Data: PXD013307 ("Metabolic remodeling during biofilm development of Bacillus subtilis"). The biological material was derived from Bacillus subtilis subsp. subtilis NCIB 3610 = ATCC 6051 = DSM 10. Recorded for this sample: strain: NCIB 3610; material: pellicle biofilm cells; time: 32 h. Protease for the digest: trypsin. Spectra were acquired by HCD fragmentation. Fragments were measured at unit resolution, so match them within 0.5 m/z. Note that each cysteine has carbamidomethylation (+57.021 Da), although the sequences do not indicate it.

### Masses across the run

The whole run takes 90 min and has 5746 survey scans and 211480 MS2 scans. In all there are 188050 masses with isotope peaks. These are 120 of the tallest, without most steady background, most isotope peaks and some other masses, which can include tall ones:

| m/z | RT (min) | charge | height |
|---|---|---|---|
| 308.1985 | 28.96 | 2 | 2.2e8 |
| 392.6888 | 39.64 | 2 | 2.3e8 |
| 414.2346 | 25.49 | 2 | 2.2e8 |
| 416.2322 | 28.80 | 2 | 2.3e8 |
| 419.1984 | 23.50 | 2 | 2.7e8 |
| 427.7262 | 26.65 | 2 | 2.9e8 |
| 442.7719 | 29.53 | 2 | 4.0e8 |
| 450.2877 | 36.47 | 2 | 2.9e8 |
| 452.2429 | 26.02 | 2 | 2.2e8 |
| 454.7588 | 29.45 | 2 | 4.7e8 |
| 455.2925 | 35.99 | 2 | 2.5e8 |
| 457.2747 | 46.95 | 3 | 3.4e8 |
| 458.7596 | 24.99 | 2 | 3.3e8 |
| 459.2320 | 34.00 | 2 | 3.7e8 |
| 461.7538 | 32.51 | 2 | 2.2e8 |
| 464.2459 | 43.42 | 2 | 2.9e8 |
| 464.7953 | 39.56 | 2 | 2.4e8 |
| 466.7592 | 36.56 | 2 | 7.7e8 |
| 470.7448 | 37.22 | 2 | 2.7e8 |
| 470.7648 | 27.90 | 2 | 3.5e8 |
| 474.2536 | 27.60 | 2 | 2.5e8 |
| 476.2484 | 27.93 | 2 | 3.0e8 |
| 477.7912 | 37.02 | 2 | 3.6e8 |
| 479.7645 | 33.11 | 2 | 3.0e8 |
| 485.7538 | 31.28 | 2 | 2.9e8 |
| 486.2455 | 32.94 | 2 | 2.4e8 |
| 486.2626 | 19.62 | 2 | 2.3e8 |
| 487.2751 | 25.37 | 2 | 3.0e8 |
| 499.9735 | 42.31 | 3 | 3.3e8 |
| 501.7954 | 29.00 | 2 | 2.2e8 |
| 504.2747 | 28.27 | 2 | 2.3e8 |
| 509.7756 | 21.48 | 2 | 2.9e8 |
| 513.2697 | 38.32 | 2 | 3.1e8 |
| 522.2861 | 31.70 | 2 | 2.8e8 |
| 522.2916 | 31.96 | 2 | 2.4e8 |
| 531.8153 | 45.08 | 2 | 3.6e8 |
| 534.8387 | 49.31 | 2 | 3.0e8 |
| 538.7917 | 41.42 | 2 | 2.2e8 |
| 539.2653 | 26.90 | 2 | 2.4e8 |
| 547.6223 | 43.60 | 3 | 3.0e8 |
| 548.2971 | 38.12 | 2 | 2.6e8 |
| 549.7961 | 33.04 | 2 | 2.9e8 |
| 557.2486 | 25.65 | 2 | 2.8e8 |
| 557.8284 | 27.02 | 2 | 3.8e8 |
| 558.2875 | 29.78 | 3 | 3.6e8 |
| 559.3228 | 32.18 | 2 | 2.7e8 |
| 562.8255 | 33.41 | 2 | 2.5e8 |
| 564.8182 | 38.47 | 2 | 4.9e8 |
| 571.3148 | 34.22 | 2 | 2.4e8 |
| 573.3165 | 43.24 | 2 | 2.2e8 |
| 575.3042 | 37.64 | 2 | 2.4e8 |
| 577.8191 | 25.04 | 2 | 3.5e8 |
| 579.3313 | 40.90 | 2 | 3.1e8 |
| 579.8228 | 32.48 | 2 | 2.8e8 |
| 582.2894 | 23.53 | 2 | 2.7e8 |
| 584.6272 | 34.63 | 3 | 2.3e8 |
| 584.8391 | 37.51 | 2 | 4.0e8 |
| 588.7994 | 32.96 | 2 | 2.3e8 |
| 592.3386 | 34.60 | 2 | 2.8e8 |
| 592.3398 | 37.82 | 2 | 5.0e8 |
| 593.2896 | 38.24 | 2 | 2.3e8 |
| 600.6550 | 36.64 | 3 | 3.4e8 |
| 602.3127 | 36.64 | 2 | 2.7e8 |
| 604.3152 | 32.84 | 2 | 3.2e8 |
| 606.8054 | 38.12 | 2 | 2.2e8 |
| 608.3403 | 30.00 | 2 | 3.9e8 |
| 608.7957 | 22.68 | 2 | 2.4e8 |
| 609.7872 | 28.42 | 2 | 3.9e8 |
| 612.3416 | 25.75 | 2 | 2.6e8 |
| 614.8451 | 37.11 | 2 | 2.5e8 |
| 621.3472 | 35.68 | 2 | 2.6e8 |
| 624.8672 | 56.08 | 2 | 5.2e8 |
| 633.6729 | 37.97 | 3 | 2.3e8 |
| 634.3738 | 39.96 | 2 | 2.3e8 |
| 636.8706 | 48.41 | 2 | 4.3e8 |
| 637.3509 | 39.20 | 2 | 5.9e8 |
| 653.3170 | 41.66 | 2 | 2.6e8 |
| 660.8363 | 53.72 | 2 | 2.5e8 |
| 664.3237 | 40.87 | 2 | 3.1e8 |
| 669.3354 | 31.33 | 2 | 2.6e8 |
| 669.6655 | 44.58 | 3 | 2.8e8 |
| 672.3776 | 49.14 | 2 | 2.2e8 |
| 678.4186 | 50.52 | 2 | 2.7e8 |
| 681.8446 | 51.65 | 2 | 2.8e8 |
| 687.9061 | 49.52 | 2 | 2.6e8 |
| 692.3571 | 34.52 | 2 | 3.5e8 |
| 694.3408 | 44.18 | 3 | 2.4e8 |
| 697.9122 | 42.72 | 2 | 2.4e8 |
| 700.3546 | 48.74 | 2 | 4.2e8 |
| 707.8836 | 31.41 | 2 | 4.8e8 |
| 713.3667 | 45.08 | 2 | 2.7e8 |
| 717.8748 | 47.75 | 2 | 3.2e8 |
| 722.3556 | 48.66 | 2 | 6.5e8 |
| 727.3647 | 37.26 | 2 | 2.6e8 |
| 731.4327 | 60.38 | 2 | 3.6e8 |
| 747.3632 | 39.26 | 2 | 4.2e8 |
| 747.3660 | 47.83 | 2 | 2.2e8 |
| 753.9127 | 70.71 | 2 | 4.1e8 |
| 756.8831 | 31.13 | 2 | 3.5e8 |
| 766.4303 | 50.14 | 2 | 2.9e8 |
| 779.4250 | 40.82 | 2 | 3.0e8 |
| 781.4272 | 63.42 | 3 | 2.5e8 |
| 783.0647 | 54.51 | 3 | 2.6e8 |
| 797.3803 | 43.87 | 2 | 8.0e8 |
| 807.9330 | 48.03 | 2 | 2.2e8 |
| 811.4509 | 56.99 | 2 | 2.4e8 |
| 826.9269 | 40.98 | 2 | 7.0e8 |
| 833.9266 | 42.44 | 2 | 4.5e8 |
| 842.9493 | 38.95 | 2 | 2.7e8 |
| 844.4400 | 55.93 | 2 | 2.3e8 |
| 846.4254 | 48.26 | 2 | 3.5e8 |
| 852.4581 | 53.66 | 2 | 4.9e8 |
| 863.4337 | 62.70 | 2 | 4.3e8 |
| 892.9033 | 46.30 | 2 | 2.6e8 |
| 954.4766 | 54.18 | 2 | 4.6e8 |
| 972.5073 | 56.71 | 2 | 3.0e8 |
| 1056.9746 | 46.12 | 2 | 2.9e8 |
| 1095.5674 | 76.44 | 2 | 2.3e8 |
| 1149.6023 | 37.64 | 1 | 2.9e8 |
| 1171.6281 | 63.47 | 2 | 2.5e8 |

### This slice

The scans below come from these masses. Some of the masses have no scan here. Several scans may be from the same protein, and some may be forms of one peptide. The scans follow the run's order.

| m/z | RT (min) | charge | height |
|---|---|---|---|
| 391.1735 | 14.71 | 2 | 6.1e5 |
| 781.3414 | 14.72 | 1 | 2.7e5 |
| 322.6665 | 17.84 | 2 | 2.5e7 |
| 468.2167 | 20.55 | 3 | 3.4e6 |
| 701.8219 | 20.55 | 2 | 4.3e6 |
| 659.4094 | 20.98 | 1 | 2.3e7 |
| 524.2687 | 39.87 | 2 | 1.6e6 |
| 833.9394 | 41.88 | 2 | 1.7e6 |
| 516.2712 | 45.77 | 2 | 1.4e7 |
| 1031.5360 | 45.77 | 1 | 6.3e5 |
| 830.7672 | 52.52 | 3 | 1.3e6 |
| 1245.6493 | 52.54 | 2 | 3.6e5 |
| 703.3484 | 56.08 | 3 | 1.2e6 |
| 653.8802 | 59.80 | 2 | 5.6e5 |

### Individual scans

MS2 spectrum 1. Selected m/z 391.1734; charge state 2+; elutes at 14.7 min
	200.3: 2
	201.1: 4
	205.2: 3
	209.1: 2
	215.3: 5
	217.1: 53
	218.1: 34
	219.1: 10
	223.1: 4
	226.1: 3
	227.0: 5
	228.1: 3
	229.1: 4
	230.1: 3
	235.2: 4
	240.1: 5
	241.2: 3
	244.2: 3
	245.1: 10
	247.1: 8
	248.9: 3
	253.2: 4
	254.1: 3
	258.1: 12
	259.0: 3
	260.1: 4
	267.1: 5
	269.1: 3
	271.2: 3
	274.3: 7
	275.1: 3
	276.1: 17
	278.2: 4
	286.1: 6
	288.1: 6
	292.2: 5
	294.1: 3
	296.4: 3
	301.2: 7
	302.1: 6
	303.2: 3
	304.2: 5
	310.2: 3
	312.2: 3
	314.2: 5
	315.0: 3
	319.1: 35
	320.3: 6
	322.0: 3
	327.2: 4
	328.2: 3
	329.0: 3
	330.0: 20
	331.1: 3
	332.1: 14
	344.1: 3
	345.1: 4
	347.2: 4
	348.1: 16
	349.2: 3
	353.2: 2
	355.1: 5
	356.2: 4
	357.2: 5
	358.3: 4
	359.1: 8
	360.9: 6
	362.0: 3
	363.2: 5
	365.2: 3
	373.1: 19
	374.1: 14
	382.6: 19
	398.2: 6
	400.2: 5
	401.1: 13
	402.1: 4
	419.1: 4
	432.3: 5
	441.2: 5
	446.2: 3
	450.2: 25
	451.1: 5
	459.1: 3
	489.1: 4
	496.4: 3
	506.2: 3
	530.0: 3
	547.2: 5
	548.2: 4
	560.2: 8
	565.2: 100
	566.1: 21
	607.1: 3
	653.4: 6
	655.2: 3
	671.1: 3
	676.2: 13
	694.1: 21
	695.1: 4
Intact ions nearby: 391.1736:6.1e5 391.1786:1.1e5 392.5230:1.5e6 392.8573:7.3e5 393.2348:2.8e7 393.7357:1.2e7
Rank 1: SEDMTAK [99%]
Protein: L-cystine uptake protein TcyP (tcyP, P54596)
Peak labels:
  217.1 b2
  319.1 y3
  332.1 b3
  348.1 y6 2+
  450.2 y4
  451.1 y4 isotope
  565.2 y5
  566.1 y5 isotope
  676.2 y6-H2O
  694.1 y6
  695.1 y6 isotope

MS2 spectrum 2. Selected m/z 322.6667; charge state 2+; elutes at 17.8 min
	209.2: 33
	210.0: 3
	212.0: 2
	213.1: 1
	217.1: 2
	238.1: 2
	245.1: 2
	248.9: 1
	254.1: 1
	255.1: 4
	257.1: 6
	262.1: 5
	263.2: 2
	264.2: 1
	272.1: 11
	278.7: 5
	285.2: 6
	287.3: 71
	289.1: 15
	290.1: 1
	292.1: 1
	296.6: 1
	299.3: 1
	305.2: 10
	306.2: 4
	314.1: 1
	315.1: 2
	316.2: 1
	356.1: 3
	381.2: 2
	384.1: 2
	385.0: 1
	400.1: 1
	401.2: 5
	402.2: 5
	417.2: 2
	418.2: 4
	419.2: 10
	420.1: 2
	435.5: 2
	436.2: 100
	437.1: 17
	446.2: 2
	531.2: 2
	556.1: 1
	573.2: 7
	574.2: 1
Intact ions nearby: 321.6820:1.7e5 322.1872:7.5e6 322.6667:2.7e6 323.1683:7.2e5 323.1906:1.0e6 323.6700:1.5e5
Rank 1: none found

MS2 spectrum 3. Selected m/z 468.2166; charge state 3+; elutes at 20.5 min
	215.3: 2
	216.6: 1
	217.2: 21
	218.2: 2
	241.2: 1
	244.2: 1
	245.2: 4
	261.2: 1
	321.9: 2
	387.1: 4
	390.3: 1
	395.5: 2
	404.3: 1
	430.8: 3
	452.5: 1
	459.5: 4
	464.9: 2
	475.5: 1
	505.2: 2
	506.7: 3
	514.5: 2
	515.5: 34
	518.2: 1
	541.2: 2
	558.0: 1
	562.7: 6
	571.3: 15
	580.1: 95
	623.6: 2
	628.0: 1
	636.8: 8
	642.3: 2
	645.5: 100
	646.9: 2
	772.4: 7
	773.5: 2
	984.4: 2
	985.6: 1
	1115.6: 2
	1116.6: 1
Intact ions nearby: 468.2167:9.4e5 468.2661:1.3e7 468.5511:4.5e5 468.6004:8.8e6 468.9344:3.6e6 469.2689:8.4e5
Rank 1: EIDQGAFHDQSR [90%]
Protein: L-cystine uptake protein TcyP (tcyP, P54596)
Peak labels:
  215.3 a2
  245.2 y2-NH3
  321.9 y5 2+
  430.8 y7 2+
  459.5 y8 2+
  505.2 y4
  571.3 b10 2+
  636.8 y11 2+
  772.4 y6-NH3
  773.5 y6-NH3 isotope

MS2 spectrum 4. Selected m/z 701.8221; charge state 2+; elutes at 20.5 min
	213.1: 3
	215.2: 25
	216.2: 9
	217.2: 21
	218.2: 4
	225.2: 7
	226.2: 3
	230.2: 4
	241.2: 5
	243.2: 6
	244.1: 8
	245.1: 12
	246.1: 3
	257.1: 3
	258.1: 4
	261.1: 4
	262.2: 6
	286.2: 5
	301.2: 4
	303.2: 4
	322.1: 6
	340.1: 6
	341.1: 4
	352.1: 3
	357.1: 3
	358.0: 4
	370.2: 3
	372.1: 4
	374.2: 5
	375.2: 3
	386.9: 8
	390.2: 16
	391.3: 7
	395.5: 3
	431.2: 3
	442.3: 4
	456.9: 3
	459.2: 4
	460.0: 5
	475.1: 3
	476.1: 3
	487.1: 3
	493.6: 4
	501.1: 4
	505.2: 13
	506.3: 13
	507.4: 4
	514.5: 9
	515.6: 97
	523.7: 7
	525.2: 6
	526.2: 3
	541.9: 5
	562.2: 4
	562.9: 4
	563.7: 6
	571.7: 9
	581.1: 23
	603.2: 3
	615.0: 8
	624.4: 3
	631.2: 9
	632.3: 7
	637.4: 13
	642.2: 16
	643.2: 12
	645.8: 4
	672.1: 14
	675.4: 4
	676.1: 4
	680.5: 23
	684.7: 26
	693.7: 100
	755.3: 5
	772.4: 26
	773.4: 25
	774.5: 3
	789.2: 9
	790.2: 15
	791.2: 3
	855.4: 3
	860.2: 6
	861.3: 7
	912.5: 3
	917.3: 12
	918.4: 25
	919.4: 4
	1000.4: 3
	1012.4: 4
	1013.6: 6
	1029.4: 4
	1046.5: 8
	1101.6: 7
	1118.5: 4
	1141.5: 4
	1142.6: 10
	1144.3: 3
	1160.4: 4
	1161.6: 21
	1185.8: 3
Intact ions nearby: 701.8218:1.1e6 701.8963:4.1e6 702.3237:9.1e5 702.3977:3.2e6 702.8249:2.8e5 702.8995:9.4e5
Rank 1: EIDQGAFHDQSR [99%]
Protein: L-cystine uptake protein TcyP (tcyP, P54596)
Peak labels:
  215.2 a2
  225.2 b2-H2O
  243.2 b2
  244.1 y2-H2O
  245.1 y2-NH3
  262.2 y2
  340.1 b3-H2O
  358.0 b3
  390.2 y3
  505.2 y4
  525.2 b5-H2O
  571.7 y10-H2O 2+ or b10 2+
  581.1 y10 2+
  637.4 y11 2+
  642.2 y5
  693.7 parent-NH3 2+
  772.4 y6-NH3
  789.2 y6
  860.2 y7
  917.3 y8
  1141.5 b10
  1160.4 y10

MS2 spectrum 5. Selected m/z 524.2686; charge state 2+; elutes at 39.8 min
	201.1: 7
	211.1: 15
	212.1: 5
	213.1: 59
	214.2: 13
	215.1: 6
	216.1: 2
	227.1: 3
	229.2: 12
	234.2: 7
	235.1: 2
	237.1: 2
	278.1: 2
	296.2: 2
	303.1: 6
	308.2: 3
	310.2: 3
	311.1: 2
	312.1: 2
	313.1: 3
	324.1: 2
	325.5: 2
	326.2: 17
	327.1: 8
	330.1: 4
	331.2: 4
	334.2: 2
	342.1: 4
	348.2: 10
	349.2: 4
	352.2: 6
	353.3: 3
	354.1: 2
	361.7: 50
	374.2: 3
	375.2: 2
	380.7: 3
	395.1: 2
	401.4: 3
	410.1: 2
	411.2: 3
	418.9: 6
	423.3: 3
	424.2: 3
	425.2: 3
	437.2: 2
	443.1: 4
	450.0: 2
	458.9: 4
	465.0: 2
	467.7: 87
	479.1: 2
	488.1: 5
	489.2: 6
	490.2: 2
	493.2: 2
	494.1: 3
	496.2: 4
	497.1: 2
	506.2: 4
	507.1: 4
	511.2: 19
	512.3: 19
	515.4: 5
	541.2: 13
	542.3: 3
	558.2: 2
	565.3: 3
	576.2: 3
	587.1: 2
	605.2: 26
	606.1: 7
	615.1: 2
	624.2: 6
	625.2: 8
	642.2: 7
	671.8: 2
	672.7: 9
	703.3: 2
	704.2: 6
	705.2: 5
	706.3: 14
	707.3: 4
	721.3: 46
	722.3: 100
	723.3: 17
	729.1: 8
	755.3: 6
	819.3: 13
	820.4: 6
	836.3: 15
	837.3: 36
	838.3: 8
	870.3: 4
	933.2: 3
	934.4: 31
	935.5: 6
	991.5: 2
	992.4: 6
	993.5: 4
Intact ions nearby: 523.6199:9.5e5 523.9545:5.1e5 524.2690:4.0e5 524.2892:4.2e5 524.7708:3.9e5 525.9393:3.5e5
Rank 1: LDITPM[+15.9949]WR [95%]
Protein: Menaquinol:cytochrome c reductase cytochrome b subunit (qcrB, P46912)
Peak labels:
  201.1 a2
  211.1 b2-H2O
  229.2 b2
  324.1 b3-H2O
  342.1 b3
  425.2 b4-H2O
  443.1 b4
  467.7 y7 2+
  512.3 a5
  605.2 y4
  606.1 y4 isotope
  706.3 y5
  707.3 y5 isotope
  819.3 y6
  820.4 y6 isotope
  934.4 y7
  935.5 y7 isotope

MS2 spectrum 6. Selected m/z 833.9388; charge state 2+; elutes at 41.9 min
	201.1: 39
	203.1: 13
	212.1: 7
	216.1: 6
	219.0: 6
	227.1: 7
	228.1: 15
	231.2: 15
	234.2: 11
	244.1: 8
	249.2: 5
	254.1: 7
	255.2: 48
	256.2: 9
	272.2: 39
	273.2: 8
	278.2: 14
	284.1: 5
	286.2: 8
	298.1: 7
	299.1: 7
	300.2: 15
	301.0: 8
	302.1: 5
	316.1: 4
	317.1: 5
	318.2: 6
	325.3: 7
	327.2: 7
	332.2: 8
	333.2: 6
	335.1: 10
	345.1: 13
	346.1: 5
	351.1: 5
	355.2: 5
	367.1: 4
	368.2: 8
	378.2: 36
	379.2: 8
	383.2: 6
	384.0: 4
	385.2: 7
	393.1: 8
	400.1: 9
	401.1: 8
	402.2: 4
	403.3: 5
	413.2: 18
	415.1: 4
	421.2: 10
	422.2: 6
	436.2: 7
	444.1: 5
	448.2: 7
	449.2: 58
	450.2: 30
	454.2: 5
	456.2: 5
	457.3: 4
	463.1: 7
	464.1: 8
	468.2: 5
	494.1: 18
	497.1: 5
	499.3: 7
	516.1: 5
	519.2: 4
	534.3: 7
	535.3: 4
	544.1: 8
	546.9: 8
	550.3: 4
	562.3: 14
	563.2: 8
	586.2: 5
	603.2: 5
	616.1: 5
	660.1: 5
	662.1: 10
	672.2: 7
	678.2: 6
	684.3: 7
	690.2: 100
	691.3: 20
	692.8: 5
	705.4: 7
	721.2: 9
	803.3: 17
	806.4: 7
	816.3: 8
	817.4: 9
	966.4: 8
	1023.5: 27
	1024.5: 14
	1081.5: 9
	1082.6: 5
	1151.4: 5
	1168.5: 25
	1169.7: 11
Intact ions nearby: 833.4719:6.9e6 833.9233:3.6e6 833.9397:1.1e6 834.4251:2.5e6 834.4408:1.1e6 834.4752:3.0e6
Rank 1: TALNVSGSMTSGLITSK [90%]
Protein: L-cystine uptake protein TcyP (tcyP, P54596)
Peak labels:
  216.1 y2-H2O
  234.2 y2
  286.2 b3
  317.1 y3-H2O
  318.2 y3-NH3
  335.1 y3
  383.2 b4-NH3
  400.1 b4
  448.2 y4
  499.3 b5
  586.2 b6
  705.4 y7
  806.4 y8
  1081.5 y11
  1082.6 y11 isotope
  1168.5 y12
  1169.7 y12 isotope

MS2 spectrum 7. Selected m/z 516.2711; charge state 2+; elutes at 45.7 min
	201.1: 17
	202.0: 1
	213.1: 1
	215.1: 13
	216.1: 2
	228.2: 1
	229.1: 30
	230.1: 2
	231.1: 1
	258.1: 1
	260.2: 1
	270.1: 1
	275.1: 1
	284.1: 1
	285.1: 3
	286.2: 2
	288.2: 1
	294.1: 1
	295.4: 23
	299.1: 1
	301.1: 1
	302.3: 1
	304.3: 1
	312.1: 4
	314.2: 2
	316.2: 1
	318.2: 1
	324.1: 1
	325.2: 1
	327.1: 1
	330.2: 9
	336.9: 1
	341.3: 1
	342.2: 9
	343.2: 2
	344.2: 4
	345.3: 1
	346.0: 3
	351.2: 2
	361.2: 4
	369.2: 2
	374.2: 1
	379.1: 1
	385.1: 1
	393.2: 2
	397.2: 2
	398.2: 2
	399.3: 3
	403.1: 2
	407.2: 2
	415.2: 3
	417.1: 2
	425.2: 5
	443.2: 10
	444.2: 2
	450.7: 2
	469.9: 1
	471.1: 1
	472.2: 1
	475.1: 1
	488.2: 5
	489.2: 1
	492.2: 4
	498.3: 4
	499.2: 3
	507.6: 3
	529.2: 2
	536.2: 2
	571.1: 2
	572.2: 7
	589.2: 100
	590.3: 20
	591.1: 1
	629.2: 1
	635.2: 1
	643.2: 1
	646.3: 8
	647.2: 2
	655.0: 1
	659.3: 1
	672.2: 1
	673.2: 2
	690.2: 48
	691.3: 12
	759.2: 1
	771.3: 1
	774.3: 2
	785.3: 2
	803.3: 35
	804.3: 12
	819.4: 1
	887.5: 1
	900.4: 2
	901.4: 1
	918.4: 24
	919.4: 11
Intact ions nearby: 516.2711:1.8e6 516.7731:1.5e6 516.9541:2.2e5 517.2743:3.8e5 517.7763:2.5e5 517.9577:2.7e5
Against scan 5, this peptide measures about 15.99 Da lighter. Shared peaks include that scan's b2, b3 and b4. Shifted by that mass: scan 5's y4 to 589.2, y5 to 690.2, y6 to 803.3, y7 to 918.4.
Rank 1: LDITPMWR [99%]
Protein: Menaquinol:cytochrome c reductase cytochrome b subunit (qcrB, P46912)
Peak labels:
  201.1 a2
  229.1 b2
  295.4 y4 2+
  314.2 a3
  342.2 b3
  344.2 y2-NH3
  361.2 y2
  415.2 a4
  425.2 b4-H2O
  443.2 b4
  444.2 b4 isotope
  492.2 y3
  572.2 y4-NH3
  589.2 y4
  590.3 y4 isotope
  690.2 y5
  691.3 y5 isotope
  803.3 y6
  804.3 y6 isotope
  918.4 y7
  919.4 y7 isotope

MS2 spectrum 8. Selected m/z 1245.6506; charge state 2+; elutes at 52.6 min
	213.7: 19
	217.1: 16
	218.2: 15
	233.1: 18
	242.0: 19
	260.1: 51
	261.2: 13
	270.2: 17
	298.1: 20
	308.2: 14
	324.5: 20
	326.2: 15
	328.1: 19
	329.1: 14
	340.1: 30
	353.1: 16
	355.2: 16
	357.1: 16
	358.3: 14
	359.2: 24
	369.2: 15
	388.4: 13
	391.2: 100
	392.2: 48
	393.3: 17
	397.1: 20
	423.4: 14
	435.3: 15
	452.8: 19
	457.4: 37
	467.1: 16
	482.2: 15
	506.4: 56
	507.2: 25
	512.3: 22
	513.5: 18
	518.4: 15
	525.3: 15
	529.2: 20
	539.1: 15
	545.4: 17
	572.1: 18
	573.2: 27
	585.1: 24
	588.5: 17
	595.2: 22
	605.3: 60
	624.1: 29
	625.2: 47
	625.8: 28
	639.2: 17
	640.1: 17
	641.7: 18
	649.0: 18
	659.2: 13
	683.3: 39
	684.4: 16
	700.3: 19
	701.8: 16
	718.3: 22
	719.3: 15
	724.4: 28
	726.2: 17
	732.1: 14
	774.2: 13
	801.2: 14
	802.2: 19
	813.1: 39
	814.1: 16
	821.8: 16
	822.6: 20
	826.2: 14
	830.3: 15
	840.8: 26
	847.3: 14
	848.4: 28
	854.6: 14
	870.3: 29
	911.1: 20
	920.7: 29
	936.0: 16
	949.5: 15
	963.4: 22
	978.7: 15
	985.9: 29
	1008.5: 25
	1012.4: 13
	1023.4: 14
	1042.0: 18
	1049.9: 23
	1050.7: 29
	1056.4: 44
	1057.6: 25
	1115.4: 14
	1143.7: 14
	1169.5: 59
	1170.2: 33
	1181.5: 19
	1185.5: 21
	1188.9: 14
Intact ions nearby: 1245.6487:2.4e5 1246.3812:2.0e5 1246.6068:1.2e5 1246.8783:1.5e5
Rank 1: IREIITSNEIETQDELVDMLK picked at isotope +1 [99%]
Protein: Arginine repressor (argR, P17893)
Peak labels:
  242.0 a2 or y2-H2O
  260.1 y2
  270.2 b2
  391.2 y3
  506.4 y4
  507.2 y4 isotope
  512.3 b4
  605.3 y5
  625.2 b5
  718.3 y6
  726.2 b6
  813.1 b7 or b14-H2O 2+
  847.3 y7
  1056.4 b9
  1057.6 b9 isotope
  1169.5 b10

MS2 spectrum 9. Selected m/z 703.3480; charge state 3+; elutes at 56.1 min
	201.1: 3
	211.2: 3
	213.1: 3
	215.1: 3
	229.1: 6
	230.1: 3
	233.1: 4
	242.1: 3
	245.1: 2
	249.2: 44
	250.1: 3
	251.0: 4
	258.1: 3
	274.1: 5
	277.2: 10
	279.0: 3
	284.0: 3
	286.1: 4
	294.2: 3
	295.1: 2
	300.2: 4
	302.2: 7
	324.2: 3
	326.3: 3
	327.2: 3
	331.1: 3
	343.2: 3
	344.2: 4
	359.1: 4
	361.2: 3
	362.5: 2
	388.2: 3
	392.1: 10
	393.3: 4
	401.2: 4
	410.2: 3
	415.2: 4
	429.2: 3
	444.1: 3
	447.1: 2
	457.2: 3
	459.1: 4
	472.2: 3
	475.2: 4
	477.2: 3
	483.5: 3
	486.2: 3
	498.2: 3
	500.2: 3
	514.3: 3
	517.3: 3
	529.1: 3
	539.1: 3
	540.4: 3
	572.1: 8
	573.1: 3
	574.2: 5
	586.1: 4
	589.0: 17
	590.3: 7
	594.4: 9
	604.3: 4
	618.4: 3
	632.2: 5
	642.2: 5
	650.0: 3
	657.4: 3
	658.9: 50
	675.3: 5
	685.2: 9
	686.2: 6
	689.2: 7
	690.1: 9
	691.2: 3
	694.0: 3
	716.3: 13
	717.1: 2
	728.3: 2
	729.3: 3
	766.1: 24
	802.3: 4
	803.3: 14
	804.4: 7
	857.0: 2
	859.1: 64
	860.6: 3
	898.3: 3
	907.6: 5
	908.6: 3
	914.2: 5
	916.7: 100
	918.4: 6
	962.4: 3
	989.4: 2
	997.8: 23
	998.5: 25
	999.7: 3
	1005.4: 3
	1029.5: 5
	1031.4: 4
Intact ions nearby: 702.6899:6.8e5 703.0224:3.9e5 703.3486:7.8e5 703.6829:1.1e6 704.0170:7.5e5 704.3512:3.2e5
Against scan 7, this peptide measures about 1076.49 Da heavier. The peaks in common include scan 7's y2, y4, y5, y6 and y7.
Rank 1: IYDWVDERLDITPMWR [99%]
Protein: Menaquinol:cytochrome c reductase cytochrome b subunit (qcrB, P46912)
Peak labels:
  249.2 a2
  277.2 b2
  361.2 y2
  392.1 b3
  572.1 y4-NH3
  573.1 y4-NH3 isotope
  589.0 y4
  594.4 y9 2+
  658.9 y10 2+
  690.1 y5
  691.2 y5 isotope
  716.3 y11 2+
  766.1 y12 2+
  803.3 y6
  804.4 y6 isotope
  859.1 y13 2+
  916.7 y14 2+
  918.4 y7
  997.8 y15 2+
  1031.4 y8

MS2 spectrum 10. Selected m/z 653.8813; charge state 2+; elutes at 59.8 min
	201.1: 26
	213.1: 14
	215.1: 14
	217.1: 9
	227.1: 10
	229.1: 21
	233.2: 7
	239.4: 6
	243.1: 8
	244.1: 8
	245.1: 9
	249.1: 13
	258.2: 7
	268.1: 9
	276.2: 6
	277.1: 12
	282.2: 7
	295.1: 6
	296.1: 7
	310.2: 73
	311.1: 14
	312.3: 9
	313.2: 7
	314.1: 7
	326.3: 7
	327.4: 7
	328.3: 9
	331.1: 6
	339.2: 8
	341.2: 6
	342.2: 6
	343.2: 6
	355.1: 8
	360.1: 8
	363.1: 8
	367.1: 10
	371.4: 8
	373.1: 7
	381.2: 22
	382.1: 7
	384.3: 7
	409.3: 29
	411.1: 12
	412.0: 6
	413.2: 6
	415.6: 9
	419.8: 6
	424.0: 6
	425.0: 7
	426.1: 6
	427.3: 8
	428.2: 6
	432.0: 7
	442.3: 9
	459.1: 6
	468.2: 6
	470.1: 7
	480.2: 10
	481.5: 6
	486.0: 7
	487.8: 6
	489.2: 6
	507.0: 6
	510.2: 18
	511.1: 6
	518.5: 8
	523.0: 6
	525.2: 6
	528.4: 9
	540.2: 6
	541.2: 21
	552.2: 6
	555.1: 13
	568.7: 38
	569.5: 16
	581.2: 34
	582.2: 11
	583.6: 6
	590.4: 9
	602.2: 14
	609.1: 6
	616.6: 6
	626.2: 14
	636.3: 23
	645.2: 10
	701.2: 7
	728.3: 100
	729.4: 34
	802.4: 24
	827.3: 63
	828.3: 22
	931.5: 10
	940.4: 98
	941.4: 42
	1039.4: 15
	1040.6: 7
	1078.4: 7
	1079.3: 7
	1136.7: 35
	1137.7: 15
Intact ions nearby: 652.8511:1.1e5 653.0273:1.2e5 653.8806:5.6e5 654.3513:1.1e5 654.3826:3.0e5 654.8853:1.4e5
Rank 1: AVPVLVFAFTSR [99%]
Protein: L-cystine uptake protein TcyP (tcyP, P54596)
Peak labels:
  245.1 y2-NH3
  268.1 b3
  339.2 a4
  363.1 y3
  367.1 b4
  480.2 b5
  510.2 y4
  511.1 y4 isotope
  568.7 y10 2+
  581.2 y5
  582.2 y5 isotope
  728.3 y6
  729.4 y6 isotope
  827.3 y7
  828.3 y7 isotope
  940.4 y8
  941.4 y8 isotope
  1039.4 y9
  1040.6 y9 isotope
  1136.7 y10
  1137.7 y10 isotope

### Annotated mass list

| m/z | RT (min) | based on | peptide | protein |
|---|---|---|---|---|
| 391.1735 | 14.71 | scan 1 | SEDMTAK | tcyP |
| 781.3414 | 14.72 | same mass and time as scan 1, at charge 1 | SEDMTAK | tcyP |
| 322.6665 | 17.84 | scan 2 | no label | - |
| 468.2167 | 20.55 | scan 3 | EIDQGAFHDQSR | tcyP |
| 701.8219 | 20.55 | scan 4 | EIDQGAFHDQSR | tcyP |
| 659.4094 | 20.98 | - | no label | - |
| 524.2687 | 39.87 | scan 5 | LDITPM[+15.9949]WR | qcrB |
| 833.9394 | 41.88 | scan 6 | TALNVSGSMTSGLITSK | tcyP |
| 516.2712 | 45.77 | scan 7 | LDITPMWR | qcrB |
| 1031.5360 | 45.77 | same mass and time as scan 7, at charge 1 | LDITPMWR | qcrB |
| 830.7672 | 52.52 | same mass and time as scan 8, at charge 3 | IREIITSNEIETQDELVDMLK picked at isotope +1 | argR |
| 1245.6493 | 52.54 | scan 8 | IREIITSNEIETQDELVDMLK picked at isotope +1 | argR |
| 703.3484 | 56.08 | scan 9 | IYDWVDERLDITPMWR | qcrB |
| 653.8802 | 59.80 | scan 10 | AVPVLVFAFTSR | tcyP |

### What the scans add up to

- Scans 1, 3, 4, 6 and 10: 4 peptides of L-cystine uptake protein TcyP (tcyP, P54596). These scans cover residues 155-161, 296-307, 425-441 and 445-456 of its 463 residues.
- Scans 5, 7 and 9: 2 peptides of Menaquinol:cytochrome c reductase cytochrome b subunit (qcrB, P46912). These scans cover residues 5-20 of its 224 residues.